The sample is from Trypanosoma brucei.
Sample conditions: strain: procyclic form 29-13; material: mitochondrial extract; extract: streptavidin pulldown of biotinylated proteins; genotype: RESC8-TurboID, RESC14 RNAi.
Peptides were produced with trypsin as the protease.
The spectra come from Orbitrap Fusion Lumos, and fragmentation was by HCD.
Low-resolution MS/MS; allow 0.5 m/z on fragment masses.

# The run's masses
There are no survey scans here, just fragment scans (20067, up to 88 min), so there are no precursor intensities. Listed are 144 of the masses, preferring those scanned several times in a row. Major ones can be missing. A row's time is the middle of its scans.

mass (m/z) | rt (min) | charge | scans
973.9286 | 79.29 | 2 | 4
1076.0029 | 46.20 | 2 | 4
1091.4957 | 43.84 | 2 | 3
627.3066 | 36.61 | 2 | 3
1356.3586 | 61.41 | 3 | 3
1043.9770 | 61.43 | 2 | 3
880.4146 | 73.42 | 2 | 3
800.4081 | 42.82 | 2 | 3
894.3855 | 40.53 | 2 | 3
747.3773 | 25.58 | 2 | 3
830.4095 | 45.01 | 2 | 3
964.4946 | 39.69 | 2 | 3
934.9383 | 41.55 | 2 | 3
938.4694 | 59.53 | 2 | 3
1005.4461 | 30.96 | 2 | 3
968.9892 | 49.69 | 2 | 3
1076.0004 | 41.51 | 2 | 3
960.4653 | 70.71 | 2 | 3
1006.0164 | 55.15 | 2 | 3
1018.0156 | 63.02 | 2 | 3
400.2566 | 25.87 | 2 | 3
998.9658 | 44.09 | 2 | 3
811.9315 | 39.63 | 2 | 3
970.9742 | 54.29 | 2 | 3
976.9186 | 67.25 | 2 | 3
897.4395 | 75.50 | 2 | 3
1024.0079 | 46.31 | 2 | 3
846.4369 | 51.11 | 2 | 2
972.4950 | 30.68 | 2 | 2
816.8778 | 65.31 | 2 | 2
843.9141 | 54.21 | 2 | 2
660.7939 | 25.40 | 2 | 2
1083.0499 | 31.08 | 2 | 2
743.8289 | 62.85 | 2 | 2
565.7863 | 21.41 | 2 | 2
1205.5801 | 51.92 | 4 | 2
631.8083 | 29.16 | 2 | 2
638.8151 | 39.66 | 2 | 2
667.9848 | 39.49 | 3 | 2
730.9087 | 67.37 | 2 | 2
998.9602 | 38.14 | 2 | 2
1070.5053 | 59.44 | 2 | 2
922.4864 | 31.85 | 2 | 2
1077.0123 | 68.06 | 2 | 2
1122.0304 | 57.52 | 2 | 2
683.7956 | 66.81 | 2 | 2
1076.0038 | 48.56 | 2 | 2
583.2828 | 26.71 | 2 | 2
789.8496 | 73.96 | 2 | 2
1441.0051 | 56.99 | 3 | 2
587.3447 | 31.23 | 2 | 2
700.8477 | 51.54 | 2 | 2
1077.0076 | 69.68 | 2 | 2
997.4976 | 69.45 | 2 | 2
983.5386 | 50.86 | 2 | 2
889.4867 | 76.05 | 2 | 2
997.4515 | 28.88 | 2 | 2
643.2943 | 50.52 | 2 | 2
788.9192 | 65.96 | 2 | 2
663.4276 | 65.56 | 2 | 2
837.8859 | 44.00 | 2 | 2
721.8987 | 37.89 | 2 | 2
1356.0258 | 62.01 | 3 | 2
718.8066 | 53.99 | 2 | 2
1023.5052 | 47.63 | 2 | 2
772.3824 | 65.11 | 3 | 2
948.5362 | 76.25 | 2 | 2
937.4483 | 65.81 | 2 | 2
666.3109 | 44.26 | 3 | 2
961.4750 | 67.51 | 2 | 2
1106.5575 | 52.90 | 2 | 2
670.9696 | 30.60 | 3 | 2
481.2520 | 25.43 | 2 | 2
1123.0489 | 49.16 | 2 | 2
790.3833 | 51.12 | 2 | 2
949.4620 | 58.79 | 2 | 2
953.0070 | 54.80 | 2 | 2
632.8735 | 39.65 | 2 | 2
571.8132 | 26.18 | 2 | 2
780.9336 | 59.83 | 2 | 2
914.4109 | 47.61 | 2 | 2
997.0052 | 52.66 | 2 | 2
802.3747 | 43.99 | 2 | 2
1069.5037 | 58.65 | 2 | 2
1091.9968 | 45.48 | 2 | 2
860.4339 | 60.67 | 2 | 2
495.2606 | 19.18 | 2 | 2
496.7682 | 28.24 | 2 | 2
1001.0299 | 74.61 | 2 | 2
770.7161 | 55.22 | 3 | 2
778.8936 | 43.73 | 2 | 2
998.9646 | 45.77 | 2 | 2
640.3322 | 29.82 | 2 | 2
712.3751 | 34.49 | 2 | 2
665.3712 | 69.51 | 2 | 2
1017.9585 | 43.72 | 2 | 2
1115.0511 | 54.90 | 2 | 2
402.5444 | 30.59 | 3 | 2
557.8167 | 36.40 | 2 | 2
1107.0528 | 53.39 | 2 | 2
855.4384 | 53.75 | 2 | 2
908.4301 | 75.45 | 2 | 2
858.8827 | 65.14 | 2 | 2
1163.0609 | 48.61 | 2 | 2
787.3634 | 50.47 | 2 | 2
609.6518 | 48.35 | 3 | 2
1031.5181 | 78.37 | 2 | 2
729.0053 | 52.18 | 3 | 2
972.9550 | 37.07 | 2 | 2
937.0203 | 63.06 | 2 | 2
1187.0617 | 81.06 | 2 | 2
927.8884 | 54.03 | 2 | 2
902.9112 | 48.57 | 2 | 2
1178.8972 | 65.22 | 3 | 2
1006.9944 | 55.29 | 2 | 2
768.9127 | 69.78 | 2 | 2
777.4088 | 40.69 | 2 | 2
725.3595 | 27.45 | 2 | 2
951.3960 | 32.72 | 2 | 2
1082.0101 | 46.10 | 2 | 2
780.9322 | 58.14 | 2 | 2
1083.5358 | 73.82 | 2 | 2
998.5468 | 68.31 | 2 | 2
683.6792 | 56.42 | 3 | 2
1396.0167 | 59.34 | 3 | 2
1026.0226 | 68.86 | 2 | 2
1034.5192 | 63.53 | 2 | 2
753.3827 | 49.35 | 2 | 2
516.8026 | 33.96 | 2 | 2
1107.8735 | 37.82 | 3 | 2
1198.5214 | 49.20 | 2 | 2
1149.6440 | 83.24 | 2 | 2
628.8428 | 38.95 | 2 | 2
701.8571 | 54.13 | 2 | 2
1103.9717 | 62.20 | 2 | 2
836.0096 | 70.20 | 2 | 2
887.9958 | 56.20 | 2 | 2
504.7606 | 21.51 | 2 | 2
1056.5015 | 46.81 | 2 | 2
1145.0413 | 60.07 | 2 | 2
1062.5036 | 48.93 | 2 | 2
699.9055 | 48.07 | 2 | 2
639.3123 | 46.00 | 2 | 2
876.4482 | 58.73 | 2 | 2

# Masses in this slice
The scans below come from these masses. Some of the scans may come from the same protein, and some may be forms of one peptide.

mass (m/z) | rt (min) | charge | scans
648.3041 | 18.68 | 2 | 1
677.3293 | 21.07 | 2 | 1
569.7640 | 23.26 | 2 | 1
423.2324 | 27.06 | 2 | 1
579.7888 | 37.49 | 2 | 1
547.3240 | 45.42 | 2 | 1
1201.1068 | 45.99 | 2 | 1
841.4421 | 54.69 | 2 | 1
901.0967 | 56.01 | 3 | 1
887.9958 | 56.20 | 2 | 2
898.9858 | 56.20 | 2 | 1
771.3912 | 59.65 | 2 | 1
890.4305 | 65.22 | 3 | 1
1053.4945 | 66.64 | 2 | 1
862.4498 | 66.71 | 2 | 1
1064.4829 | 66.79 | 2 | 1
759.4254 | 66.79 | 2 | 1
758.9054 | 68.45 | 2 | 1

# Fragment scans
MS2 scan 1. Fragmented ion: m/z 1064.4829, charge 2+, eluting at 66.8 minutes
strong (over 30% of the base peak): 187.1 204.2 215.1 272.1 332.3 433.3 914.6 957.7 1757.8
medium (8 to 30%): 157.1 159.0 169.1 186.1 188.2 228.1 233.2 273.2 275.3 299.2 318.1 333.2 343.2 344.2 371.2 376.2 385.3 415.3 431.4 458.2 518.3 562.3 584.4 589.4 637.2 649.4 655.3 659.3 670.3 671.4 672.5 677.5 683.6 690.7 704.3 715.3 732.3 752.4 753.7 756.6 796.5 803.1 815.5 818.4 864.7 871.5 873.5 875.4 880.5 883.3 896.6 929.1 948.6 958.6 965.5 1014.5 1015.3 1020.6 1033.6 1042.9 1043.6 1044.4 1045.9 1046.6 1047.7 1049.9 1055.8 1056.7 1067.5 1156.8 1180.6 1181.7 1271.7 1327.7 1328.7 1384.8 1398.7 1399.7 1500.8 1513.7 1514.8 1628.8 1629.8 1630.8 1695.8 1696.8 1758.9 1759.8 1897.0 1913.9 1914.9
Plausible peptides:
- TIGVEDDAFNTFFSETGAGK, carrying a sodium ion in place of a proton (+21.982 Da) at an undetermined site, fairly high, 90%
Peak labels: 204.2 y2; 275.3 y3; 332.3 y4; 433.3 y5; 584.4 y6; 671.4 y7; 818.4 y8; 965.5 y9; 1180.6 y11; 1327.7 y12; 1398.7 y13; 1513.7 y14; 1628.8 y15; 1757.8 y16; 929.1 y17 2+; 1913.9 y18; 957.7 y18 2+; 215.1 b2; 272.1 b3; 371.2 b4; 1695.8 b15; 187.1 a2; 948.6 b9 or y18-H2O 2+; 1897.0 a18 or y18-NH3; 1055.8 p-H2O 2+; 1181.7 y11 13C; 1328.7 y12 13C; 1399.7 y13 13C; 1629.8 y15 13C; 1696.8 b15 13C; 1758.9 y16 13C; 1914.9 y18 13C

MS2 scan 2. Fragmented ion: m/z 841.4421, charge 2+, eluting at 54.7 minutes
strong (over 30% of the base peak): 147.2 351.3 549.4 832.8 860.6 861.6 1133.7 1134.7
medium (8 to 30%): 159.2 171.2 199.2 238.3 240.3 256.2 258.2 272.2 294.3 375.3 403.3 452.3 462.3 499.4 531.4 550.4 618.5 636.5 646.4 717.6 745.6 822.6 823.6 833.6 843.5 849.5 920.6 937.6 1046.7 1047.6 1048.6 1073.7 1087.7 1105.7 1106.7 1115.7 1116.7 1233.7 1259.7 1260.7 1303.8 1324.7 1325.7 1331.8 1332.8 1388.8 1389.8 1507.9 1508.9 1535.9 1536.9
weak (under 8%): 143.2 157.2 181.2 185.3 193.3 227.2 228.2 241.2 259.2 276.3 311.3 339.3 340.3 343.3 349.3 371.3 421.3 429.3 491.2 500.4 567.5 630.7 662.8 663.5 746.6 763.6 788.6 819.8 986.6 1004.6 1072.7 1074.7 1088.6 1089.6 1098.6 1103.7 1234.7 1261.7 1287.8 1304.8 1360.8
Plausible peptides:
- RTIQFVDWSPTGFK, high, 99%
Peak labels: 147.2 y1; 294.3 y2; 351.3 y3; 452.3 y4; 549.4 y5; 636.5 y6; 822.6 y7; 937.6 y8; 763.6 y13 2+; 258.2 b2; 371.3 b3; 499.4 b4; 646.4 b5; 745.6 b6; 860.6 b7; 1046.7 b8; 1133.7 b9; 1331.8 b11; 1388.8 b12; 1535.9 b13; 276.3 y2-H2O; 531.4 y5-H2O; 920.6 y8-NH3; 240.3 b2-H2O; 843.5 b7-NH3; 1115.7 b9-H2O; 343.3 a3; 717.6 a6; 1105.7 a9; 1303.8 a11; 1360.8 a12; 618.5 a5 or y6-H2O; 1507.9 y13-H2O or a13; 832.8 p-H2O 2+; 159.2 imm. W; 550.4 y5 13C; 746.6 b6 13C; 823.6 y7 13C; 861.6 b7 13C; 1047.6 b8 13C; 1134.7 b9 13C; 1332.8 b11 13C; 1389.8 b12 13C; 1536.9 b13 13C

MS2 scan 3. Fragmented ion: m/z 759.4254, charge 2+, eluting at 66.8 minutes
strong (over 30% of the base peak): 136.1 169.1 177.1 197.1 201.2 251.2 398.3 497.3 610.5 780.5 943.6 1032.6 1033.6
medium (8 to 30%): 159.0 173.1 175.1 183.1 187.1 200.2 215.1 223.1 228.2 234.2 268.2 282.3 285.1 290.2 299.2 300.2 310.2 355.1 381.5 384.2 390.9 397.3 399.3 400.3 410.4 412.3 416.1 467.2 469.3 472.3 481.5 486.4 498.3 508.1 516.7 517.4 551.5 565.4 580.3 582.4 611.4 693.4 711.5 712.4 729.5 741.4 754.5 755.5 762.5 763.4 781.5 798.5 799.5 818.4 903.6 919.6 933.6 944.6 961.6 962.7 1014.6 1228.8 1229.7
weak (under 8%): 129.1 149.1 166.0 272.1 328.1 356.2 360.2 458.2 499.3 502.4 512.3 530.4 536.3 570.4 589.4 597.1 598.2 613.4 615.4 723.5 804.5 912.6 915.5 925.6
Plausible peptides:
- IHFVLTSYAPVISA, high, 99%
Peak labels: 177.1 y2; 290.2 y3; 486.4 y5; 251.2 b2; 398.3 b3; 497.3 b4; 610.5 b5; 711.5 b6; 798.5 b7; 961.6 b8; 1032.6 b9; 1228.8 b11; 272.1 y3-H2O; 693.4 b6-H2O; 780.5 b7-H2O; 943.6 b8-H2O; 1014.6 b9-H2O; 223.1 a2; 582.4 a5; 933.6 a8; 469.3 a4 or y5-NH3; 136.1 imm. Y; 399.3 b3 13C; 498.3 b4 13C; 611.4 b5 13C; 712.4 b6 13C; 781.5 b7-H2O 13C; 799.5 b7 13C; 944.6 b8-H2O 13C; 962.7 b8 13C; 1033.6 b9 13C; 1229.7 b11 13C

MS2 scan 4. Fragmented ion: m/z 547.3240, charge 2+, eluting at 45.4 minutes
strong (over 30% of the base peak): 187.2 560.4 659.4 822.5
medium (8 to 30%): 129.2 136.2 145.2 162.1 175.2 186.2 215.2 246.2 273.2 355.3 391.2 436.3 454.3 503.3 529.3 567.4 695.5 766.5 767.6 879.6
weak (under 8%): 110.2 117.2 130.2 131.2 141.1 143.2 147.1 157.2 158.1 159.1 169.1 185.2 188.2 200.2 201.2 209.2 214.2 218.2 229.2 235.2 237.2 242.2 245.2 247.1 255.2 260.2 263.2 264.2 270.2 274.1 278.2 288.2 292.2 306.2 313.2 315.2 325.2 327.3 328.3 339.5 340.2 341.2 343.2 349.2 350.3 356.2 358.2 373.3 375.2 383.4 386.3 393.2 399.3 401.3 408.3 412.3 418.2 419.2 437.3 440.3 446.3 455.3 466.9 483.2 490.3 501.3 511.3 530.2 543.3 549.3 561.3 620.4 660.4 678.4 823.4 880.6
Plausible peptides:
- DVIAQIVHAK, high, 99%
Peak labels: 147.1 y1; 218.2 y2; 355.3 y3; 454.3 y4; 567.4 y5; 695.5 y6; 766.5 y7; 879.6 y8; 215.2 b2; 328.3 b3; 399.3 b4; 129.2 y1-H2O; 200.2 y2-H2O; 436.3 y4-H2O; 678.4 y6-NH3; 187.2 a2; 110.2 imm. H; 356.2 y3 13C; 767.6 y7 13C; 880.6 y8 13C

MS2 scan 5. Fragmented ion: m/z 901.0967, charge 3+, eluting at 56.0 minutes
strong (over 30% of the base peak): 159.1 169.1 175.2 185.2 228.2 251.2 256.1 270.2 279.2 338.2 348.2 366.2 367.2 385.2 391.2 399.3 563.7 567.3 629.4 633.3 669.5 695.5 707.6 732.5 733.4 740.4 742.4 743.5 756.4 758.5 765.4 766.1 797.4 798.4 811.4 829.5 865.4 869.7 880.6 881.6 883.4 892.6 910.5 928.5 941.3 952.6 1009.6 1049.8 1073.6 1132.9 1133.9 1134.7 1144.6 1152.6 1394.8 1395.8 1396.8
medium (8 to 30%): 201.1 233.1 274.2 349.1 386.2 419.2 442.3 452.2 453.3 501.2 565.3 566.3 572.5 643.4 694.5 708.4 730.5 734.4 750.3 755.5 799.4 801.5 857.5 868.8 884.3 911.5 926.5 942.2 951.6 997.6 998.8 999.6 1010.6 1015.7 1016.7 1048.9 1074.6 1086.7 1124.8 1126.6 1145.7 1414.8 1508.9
Plausible peptides:
- AYHEQLSVSEISNAVFEPASM[Dioxidation]MTK, low, 45%
- AYHEQLSVSEISNAVFEPASMM[Dioxidation]TK, low, 40%
- YDSAPATDGSGTALGWTVAWKNNYR, very low, 5%
Peak labels for the leading candidate: 797.4 y7; 926.5 y8; 1073.6 y9; 501.2 b4; 251.2 b4 2+; 742.4 b6; 829.5 b7; 928.5 b8; 1015.7 b9; 1144.6 b10; 765.4 b14 2+; 997.6 b9-H2O; 1126.6 b10-H2O; 801.5 a7; 629.4 y5 or b5; 798.4 y7 13C; 1074.6 y9 13C; 1145.7 b10 13C

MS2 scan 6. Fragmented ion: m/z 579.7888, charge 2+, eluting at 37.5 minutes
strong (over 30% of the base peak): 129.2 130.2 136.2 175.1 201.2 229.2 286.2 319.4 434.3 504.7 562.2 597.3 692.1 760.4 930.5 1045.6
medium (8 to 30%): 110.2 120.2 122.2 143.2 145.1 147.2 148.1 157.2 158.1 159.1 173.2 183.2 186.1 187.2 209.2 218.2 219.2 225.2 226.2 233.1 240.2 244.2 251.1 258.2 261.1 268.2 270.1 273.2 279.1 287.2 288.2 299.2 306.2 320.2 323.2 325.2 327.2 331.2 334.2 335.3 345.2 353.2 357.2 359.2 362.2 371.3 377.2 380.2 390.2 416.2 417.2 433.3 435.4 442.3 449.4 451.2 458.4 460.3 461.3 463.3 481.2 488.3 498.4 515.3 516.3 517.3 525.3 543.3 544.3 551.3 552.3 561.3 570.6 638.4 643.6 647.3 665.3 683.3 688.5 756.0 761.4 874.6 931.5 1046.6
Plausible peptides:
- IDGIYYDTAK, high, 99%
Peak labels: 147.2 y1; 218.2 y2; 319.4 y3; 434.3 y4; 597.3 y5; 299.2 y5 2+; 760.4 y6; 930.5 y8; 1045.6 y9; 229.2 b2; 286.2 b3; 562.2 b5; 129.2 y1-H2O; 416.2 y4-H2O; 268.2 b3-H2O; 201.2 a2; 258.2 a3; 371.3 a4; 136.2 imm. Y; 435.4 y4 13C; 761.4 y6 13C; 931.5 y8 13C; 1046.6 y9 13C

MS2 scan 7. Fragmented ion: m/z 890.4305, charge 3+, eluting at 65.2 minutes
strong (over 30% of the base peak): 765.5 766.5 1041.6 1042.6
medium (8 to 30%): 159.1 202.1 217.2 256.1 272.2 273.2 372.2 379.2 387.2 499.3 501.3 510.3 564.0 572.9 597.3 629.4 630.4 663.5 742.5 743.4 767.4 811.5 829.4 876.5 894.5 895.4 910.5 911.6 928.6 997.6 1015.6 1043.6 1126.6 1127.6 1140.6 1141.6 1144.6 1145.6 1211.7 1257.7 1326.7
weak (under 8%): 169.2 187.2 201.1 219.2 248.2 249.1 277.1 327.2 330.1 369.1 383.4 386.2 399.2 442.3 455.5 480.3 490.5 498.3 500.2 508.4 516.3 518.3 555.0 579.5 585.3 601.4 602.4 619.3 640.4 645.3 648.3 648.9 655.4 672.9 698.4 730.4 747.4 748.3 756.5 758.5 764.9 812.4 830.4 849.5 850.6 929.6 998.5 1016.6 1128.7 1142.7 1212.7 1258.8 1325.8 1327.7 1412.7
Plausible peptides:
- AYHEQLSVSEISNAVFEPASMMTK, high, 99%
Peak labels: 248.2 y2; 379.2 y3; 510.3 y4; 597.3 y5; 383.4 y7 2+; 894.5 y8; 1041.6 y9; 1140.6 y10; 1325.8 y12; 663.5 y12 2+; 1412.7 y13; 372.2 b3; 501.3 b4; 629.4 b5; 742.5 b6; 829.4 b7; 928.6 b8; 1015.6 b9; 508.4 b9 2+; 1144.6 b10; 572.9 b10 2+; 1257.7 b11; 672.9 b12 2+; 747.4 y7-H2O; 876.5 y8-H2O; 217.2 b2-H2O; 811.5 b7-H2O; 910.5 b8-H2O; 997.6 b9-H2O; 1126.6 b10-H2O; 1326.7 b12-H2O; 601.4 a5; 765.5 y7 or b14 2+; 1211.7 y11 or b22 2+; 630.4 b5 13C; 743.4 b6 13C; 830.4 b7 13C; 895.4 y8 13C; 929.6 b8 13C; 1016.6 b9 13C; 1042.6 y9 13C; 1141.6 y10 13C; 1145.6 b10 13C; 1258.8 b11 13C

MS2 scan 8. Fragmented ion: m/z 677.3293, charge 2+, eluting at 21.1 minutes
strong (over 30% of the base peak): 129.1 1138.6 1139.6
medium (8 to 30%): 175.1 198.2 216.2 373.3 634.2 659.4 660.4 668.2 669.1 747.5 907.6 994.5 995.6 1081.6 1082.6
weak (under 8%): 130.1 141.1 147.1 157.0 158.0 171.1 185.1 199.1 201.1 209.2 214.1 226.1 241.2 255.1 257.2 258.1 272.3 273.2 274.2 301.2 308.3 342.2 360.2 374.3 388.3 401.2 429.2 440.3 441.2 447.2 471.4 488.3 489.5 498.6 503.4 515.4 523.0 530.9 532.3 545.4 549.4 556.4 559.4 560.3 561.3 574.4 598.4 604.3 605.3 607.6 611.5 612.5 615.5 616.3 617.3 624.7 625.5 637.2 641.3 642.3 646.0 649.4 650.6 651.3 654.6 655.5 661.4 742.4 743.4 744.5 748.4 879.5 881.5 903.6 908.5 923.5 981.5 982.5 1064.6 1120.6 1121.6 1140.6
Plausible peptides:
- SKGSSC[Carbamidomethyl]STADVVR, high, 99%
Peak labels: 175.1 y1; 373.3 y3; 488.3 y4; 559.4 y5; 660.4 y6; 747.5 y7; 907.6 y8; 994.5 y9; 1081.6 y10; 1138.6 y11; 634.2 y12 2+; 216.2 b2; 273.2 b3; 360.2 b4; 447.2 b5; 981.5 b10; 257.2 y2-NH3; 1120.6 y11-H2O; 198.2 b2-H2O; 255.1 b3-H2O; 342.2 b4-H2O; 429.2 b5-H2O; 668.2 p-H2O 2+; 560.3 y5 13C; 661.4 y6 13C; 748.4 y7 13C; 908.5 y8 13C; 982.5 b10 13C; 995.6 y9 13C; 1082.6 y10 13C; 1139.6 y11 13C

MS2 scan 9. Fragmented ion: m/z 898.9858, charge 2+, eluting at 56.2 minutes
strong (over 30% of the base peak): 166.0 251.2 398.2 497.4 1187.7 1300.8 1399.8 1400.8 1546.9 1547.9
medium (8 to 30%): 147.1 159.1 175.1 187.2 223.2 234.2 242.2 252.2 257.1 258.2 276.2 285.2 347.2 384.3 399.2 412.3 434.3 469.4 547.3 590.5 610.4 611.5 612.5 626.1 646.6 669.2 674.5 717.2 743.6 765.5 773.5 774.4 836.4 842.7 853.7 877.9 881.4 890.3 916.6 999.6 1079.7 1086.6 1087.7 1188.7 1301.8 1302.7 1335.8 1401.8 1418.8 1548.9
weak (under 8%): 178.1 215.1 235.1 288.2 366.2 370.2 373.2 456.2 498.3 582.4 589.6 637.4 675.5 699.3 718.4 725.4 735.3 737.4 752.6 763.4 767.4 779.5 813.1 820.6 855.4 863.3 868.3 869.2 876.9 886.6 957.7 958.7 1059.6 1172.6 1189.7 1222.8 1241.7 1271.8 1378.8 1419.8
Plausible peptides: no peptide assigned

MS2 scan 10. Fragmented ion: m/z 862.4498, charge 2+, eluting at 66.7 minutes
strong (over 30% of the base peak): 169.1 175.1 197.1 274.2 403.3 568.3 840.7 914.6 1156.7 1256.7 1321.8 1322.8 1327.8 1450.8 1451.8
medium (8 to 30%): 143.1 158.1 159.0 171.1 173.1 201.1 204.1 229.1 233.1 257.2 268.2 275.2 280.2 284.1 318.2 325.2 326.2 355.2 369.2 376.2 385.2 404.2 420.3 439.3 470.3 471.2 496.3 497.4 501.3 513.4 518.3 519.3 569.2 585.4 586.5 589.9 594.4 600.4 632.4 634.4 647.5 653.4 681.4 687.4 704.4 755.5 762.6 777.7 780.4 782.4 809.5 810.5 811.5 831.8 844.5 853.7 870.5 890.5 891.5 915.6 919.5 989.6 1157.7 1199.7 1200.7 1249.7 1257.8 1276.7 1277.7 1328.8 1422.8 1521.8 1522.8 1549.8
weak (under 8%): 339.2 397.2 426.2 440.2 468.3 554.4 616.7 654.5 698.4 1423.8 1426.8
Plausible peptides:
- AVFLDLEPTVVDEVR plus a sodium ion in place of a proton (+21.982 Da), site not determined, fairly high, 90%
Peak labels: 175.1 y1; 274.2 y2; 403.3 y3; 518.3 y4; 914.6 y8; 1156.7 y10; 647.5 y11 2+; 777.7 y13 2+; 171.1 b2; 318.2 b3; 568.3 b5; 681.4 b6; 810.5 b7; 1321.8 b12; 1450.8 b13; 1549.8 b14; 257.2 y2-NH3; 698.4 y6-H2O; 1276.7 y11-NH3; 653.4 a6; 1521.8 a14; 853.7 p-H2O 2+; 404.2 y3 13C; 569.2 b5 13C; 811.5 b7 13C; 915.6 y8 13C; 1157.7 y10 13C; 1277.7 y11-NH3 13C; 1322.8 b12 13C; 1451.8 b13 13C

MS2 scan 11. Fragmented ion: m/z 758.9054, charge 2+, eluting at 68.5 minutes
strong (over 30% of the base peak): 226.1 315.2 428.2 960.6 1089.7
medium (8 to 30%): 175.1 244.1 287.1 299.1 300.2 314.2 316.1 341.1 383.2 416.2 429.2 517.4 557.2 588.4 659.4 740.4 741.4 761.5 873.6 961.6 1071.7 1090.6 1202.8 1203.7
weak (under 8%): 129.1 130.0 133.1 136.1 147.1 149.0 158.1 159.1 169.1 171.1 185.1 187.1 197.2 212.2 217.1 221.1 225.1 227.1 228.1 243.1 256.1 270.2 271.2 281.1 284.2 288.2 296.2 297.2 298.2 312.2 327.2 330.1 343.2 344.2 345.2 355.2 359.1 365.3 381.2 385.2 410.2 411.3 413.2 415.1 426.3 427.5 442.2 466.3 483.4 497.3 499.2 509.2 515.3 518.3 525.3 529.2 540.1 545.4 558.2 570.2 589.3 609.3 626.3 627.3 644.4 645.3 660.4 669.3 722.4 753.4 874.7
Plausible peptides:
- [Acetyl]-SNALESITAATQLR, high, 99%
Peak labels: 175.1 y1; 288.2 y2; 416.2 y3; 517.4 y4; 588.4 y5; 659.4 y6; 873.6 y8; 960.6 y9; 1089.7 y10; 1202.8 y11; 130.0 b1; 244.1 b2; 315.2 b3; 428.2 b4; 557.2 b5; 644.4 b6; 158.1 y1-NH3; 1071.7 y10-H2O; 226.1 b2-H2O; 297.2 b3-H2O; 410.2 b4-H2O; 411.3 b4-NH3; 626.3 b6-H2O; 740.4 b7-NH3; 287.1 a3; 529.2 a5; 429.2 b4 13C; 518.3 y4 13C; 558.2 b5 13C; 589.3 y5 13C; 660.4 y6 13C; 874.7 y8 13C; 961.6 y9 13C; 1090.6 y10 13C; 1203.7 y11 13C

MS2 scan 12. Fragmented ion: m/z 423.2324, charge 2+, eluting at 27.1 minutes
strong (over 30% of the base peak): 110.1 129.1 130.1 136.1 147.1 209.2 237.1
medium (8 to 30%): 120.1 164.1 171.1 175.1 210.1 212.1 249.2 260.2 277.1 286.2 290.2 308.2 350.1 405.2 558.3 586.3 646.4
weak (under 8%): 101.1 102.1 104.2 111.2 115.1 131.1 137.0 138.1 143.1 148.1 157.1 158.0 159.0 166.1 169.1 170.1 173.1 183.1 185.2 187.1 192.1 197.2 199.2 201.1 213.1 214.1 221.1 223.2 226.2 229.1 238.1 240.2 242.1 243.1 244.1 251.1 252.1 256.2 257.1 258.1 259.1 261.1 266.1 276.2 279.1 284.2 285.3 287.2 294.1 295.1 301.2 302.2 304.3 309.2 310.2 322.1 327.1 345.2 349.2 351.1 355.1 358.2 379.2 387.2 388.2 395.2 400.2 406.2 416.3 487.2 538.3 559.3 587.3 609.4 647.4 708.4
Plausible peptides:
- HVADYLK, medium, 80%
Peak labels: 147.1 y1; 260.2 y2; 538.3 y4; 609.4 y5; 708.4 y6; 237.1 b2; 308.2 b3; 586.3 b5; 129.1 y1-H2O; 130.1 y1-NH3; 290.2 b3-H2O; 209.2 a2; 558.3 a5; 405.2 b4-H2O or y3-H2O; 136.1 imm. Y; 587.3 b5 13C

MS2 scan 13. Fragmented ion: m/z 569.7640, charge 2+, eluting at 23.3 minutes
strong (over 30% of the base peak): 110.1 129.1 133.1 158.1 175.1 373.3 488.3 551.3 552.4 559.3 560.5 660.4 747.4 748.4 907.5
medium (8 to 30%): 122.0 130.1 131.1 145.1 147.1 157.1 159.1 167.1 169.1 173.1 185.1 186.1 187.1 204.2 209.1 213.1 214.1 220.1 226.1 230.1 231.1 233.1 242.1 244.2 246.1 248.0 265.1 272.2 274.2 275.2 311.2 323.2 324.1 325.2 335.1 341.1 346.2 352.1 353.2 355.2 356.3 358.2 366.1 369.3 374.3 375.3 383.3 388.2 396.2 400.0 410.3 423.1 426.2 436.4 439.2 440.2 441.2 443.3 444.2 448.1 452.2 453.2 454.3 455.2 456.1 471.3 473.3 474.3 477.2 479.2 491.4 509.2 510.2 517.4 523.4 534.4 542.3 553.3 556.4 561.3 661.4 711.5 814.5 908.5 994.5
Relative to scan 8, the neutral mass is about 215.13 Da lighter. Shared peaks include scan 8's y1, y3, y4, y5, y6, y7, y8 and y9. Moved by the same mass: that scan's b4 to 145.1 (b2 here).
Plausible peptides:
- GSSC[Carbamidomethyl]STADVVR, high, 99%
Peak labels: 175.1 y1; 274.2 y2; 373.3 y3; 488.3 y4; 559.3 y5; 660.4 y6; 747.4 y7; 907.5 y8; 994.5 y9; 145.1 b2; 479.2 b5; 157.1 y1-H2O; 158.1 y1-NH3; 471.3 y4-NH3; 214.1 b3-H2O; 204.2 a3; 661.4 y6 13C; 748.4 y7 13C; 908.5 y8 13C

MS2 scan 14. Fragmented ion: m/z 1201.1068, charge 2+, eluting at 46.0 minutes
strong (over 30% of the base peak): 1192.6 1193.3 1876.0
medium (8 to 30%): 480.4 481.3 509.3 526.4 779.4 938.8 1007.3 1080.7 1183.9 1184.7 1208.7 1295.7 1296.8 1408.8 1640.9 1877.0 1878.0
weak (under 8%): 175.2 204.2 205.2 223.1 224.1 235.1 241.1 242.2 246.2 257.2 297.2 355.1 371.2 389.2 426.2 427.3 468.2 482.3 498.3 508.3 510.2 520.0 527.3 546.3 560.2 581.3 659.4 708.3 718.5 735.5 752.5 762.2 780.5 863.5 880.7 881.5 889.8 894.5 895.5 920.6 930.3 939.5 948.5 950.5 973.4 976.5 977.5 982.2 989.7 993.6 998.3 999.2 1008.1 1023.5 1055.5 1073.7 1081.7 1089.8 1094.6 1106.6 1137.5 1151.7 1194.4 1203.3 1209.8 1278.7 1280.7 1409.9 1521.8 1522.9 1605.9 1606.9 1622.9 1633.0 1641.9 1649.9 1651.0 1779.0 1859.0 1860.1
Plausible peptides:
- QLFHPEQLISGKEDAANNYAR, high, 99%
Peak labels: 175.2 y1; 246.2 y2; 708.3 y6; 779.4 y7; 894.5 y8; 1023.5 y9; 1151.7 y10; 1208.7 y11; 1295.7 y12; 1408.8 y13; 1521.8 y14; 1649.9 y15; 1779.0 y16; 1876.0 y17; 938.8 y17 2+; 1007.3 y18 2+; 1080.7 y19 2+; 242.2 b2; 389.2 b3; 526.4 b4; 752.5 b6; 993.6 b8; 1106.6 b9; 1622.9 b14; 1278.7 y12-NH3; 1633.0 y15-NH3; 1859.0 y17-NH3; 371.2 b3-H2O; 508.3 b4-H2O; 509.3 b4-NH3; 735.5 b6-NH3; 863.5 b7-NH3; 976.5 b8-NH3; 1089.8 b9-NH3; 1605.9 b14-NH3; 498.3 a4; 1192.6 p-H2O 2+; 510.2 b4-NH3 13C; 527.3 b4 13C; 780.5 y7 13C; 895.5 y8 13C; 977.5 b8-NH3 13C; 1209.8 y11 13C; 1296.8 y12 13C; 1409.9 y13 13C; 1522.9 y14 13C; 1606.9 b14-NH3 13C; 1651.0 y15 13C; 1860.1 y17-NH3 13C; 1877.0 y17 13C

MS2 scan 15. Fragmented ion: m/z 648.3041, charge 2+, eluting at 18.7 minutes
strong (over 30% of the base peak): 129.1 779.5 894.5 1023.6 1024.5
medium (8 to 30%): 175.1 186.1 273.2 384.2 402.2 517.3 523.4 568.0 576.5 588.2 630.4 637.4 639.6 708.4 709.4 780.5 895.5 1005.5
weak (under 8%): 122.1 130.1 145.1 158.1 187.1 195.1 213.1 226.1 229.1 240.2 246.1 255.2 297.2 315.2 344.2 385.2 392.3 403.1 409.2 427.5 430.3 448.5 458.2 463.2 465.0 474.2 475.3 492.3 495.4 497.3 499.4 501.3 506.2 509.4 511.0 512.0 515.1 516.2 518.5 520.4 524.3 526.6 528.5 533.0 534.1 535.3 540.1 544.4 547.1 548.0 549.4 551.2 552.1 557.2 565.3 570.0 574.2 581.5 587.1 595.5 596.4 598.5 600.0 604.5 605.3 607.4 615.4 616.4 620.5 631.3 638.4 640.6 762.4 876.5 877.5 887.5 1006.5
Relative to scan 14, this peptide measures about 1105.61 Da lighter. Shared peaks include scan 14's y1, y2, y6, y7, y8 and y9. Moved by the same mass: that scan's b14 to 517.3 (b5 here).
Plausible peptides:
- SGKEDAANNYAR, high, 99%
Peak labels: 175.1 y1; 246.1 y2; 409.2 y3; 523.4 y4; 637.4 y5; 708.4 y6; 779.5 y7; 894.5 y8; 1023.6 y9; 576.5 y10 2+; 145.1 b2; 273.2 b3; 402.2 b4; 517.3 b5; 588.2 b6; 887.5 b9; 392.3 y3-NH3; 762.4 y7-NH3; 876.5 y8-H2O; 877.5 y8-NH3; 1005.5 y9-H2O; 255.2 b3-H2O; 384.2 b4-H2O; 499.4 b5-H2O; 639.6 p-H2O 2+; 403.1 b4 13C; 524.3 y4 13C; 638.4 y5 13C; 709.4 y6 13C; 780.5 y7 13C; 895.5 y8 13C; 1024.5 y9 13C

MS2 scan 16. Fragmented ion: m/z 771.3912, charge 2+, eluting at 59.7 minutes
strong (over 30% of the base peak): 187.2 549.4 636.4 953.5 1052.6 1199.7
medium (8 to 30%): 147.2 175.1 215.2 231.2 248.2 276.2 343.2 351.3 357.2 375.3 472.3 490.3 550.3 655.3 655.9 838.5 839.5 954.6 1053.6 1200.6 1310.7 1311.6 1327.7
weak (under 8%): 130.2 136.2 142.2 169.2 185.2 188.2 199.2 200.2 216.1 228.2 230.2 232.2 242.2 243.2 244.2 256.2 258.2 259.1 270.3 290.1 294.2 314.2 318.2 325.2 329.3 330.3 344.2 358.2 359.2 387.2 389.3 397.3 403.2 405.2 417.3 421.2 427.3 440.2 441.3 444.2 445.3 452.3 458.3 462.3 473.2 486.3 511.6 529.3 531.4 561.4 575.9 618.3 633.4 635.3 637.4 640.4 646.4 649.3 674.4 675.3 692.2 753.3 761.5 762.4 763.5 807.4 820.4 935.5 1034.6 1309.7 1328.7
Against scan 2, the neutral mass is about 140.10 Da lighter. Recurring here: that scan's y1, y2, y3, y4, y5 and y6.
Plausible peptides:
- TIQFVDW[Oxidation]SPTGFK, fairly high, 90%
Peak labels: 147.2 y1; 294.2 y2; 351.3 y3; 452.3 y4; 549.4 y5; 636.4 y6; 838.5 y7; 953.5 y8; 1052.6 y9; 1199.7 y10; 1327.7 y11; 215.2 b2; 343.2 b3; 490.3 b4; 130.2 y1-NH3; 276.2 y2-H2O; 531.4 y5-H2O; 618.3 y6-H2O; 820.4 y7-H2O; 935.5 y8-H2O; 1034.6 y9-H2O; 1309.7 y11-H2O; 1310.7 y11-NH3; 325.2 b3-H2O; 472.3 b4-H2O; 187.2 a2; 462.3 a4; 561.4 a5; 550.3 y5 13C; 637.4 y6 13C; 839.5 y7 13C; 954.6 y8 13C; 1053.6 y9 13C; 1200.6 y10 13C; 1311.6 y11-NH3 13C; 1328.7 y11 13C

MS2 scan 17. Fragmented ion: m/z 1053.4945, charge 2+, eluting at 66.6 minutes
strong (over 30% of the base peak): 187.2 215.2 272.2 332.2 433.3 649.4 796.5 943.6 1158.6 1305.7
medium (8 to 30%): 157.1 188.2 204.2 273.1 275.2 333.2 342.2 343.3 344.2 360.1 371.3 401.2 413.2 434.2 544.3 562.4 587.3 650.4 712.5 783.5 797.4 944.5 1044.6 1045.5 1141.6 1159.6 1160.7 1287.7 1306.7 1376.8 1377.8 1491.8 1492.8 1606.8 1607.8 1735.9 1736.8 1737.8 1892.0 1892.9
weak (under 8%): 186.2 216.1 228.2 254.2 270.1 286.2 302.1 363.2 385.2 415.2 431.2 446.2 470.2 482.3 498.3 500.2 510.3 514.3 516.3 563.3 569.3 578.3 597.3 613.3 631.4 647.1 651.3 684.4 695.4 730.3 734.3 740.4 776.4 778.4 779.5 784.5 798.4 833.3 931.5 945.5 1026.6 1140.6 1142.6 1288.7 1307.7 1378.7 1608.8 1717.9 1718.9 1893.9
Relative to scan 1, this peptide measures about 21.98 Da lighter. Recurring here: that scan's b2, b3, b4, y2, y3, y4 and y5. Moved by the same mass: scan 1's y6 to 562.4, y7 to 649.4, y8 to 796.5, y9 to 943.6, y11 to 1158.6.
Plausible peptides:
- TIGVEDDAFNTFFSETGAGK, high, 99%
Peak labels: 204.2 y2; 275.2 y3; 332.2 y4; 433.3 y5; 562.4 y6; 649.4 y7; 796.5 y8; 943.6 y9; 1158.6 y11; 1305.7 y12; 1376.8 y13; 1491.8 y14; 1606.8 y15; 1735.9 y16; 1892.0 y18; 215.2 b2; 272.2 b3; 371.3 b4; 500.2 b5; 730.3 b7; 186.2 y2-H2O; 415.2 y5-H2O; 544.3 y6-H2O; 631.4 y7-H2O; 778.4 y8-H2O; 1026.6 y10-H2O; 1140.6 y11-H2O; 1141.6 y11-NH3; 1287.7 y12-H2O; 1717.9 y16-H2O; 254.2 b3-H2O; 482.3 b5-H2O; 597.3 b6-H2O; 712.5 b7-H2O; 783.5 b8-H2O; 187.2 a2; 343.3 a4; 587.3 a6; 434.2 y5 13C; 563.3 y6 13C; 650.4 y7 13C; 797.4 y8 13C; 944.5 y9 13C; 1142.6 y11-NH3 13C; 1159.6 y11 13C; 1306.7 y12 13C; 1377.8 y13 13C; 1492.8 y14 13C; 1607.8 y15 13C; 1736.8 y16 13C; 1892.9 y18 13C

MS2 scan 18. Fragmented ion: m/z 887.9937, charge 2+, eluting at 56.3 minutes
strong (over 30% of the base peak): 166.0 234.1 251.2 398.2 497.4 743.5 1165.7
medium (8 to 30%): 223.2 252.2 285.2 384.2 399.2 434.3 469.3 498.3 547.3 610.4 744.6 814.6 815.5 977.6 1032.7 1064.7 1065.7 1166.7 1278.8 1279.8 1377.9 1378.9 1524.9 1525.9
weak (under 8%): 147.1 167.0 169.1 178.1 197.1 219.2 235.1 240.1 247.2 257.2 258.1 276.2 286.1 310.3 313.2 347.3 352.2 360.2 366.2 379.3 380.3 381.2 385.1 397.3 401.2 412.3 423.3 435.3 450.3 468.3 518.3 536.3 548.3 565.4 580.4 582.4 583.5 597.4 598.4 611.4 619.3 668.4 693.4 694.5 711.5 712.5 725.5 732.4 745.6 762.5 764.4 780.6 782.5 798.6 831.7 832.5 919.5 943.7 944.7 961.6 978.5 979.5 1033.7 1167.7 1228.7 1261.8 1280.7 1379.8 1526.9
Against scan 3, the neutral mass is about 257.14 Da heavier. Shared peaks include scan 3's b3, b4, b5, b6, b7, b8, b9 and b11. Moved by the same mass: that scan's y2 to 434.3 (y4 here), y3 to 547.3 (y5 here), y5 to 743.5 (y7 here).
Plausible peptides:
- IHFVLTSYAPVISAEK, high, 99%
Peak labels: 147.1 y1; 276.2 y2; 347.3 y3; 434.3 y4; 547.3 y5; 743.5 y7; 814.6 y8; 977.6 y9; 1064.7 y10; 1165.7 y11; 1278.8 y12; 1377.9 y13; 1524.9 y14; 831.7 y15 2+; 251.2 b2; 398.2 b3; 497.4 b4; 610.4 b5; 711.5 b6; 798.6 b7; 961.6 b8; 1032.7 b9; 1228.7 b11; 725.5 y7-H2O; 1261.8 y12-NH3; 380.3 b3-H2O; 693.4 b6-H2O; 780.6 b7-H2O; 223.2 a2; 469.3 a4; 582.4 a5; 399.2 b3 13C; 435.3 y4 13C; 498.3 b4 13C; 548.3 y5 13C; 611.4 b5 13C; 712.5 b6 13C; 744.6 y7 13C; 815.5 y8 13C; 978.5 y9 13C; 1033.7 b9 13C; 1065.7 y10 13C; 1166.7 y11 13C; 1279.8 y12 13C; 1378.9 y13 13C; 1525.9 y14 13C

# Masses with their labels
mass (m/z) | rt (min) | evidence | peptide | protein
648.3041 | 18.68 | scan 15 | SGKEDAANNYAR | Tubulin alpha chain (Q4GYY5)
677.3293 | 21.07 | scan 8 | SKGSSC[Carbamidomethyl]STADVVR | Delta-6 fatty acid desaturase, putative (Q38AQ3)
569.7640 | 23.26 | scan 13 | GSSC[Carbamidomethyl]STADVVR | Delta-6 fatty acid desaturase, putative (Q38AQ3)
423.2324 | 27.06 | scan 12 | HVADYLK (uncertain) | 60S ribosomal protein L5, putative (Q38CY8), if the peptide is right
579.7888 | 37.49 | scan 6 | IDGIYYDTAK | Delta-6 fatty acid desaturase, putative (Q38AQ3)
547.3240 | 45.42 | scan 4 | DVIAQIVHAK | 60S ribosomal protein L5, putative (Q38CY8)
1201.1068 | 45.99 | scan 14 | QLFHPEQLISGKEDAANNYAR | Tubulin alpha chain (Q4GYY5)
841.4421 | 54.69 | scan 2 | RTIQFVDWSPTGFK | Tubulin alpha chain (Q4GYY5)
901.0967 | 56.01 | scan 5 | AYHEQLSVSEISNAVFEPASM[Dioxidation]MTK (modification uncertain) | Tubulin alpha chain (Q4GYY5)
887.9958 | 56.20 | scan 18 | IHFVLTSYAPVISAEK | Tubulin alpha chain (Q4GYY5)
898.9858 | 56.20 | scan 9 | not assigned | -
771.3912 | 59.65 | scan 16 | TIQFVDW[Oxidation]SPTGFK | Tubulin alpha chain (Q4GYY5)
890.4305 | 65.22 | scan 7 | AYHEQLSVSEISNAVFEPASMMTK | Tubulin alpha chain (Q4GYY5)
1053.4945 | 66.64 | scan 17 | TIGVEDDAFNTFFSETGAGK | Tubulin alpha chain (Q4GYY5)
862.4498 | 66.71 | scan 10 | AVFLDLEPTVVDEVR with a sodium ion in place of a proton (+21.982 Da); the site is not settled | Tubulin alpha chain (Q4GYY5)
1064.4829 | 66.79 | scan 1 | TIGVEDDAFNTFFSETGAGK plus a sodium ion in place of a proton (+21.982 Da), site not determined | Tubulin alpha chain (Q4GYY5)
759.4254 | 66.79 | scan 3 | IHFVLTSYAPVISA | Tubulin alpha chain (Q4GYY5)
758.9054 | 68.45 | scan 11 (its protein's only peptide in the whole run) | [Acetyl]-SNALESITAATQLR | DUF4200 domain-containing protein (Q385W2) (rests on one peptide)

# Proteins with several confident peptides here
- Scans 1, 2, 3, 5, 7, 10, 14, 15, 16, 17 and 18: 9 peptides of Tubulin alpha chain (TB927.1.2340, Q4GYY5). These scans cover residues 41-60, 65-79, 85-105, 265-304 and 339-352 of its 451 residues.
- Scans 6, 8 and 13: 3 peptides of Delta-6 fatty acid desaturase, putative (Tb10.6k15.3610, Q38AQ3). These scans cover residues 6-28 of its 421 residues.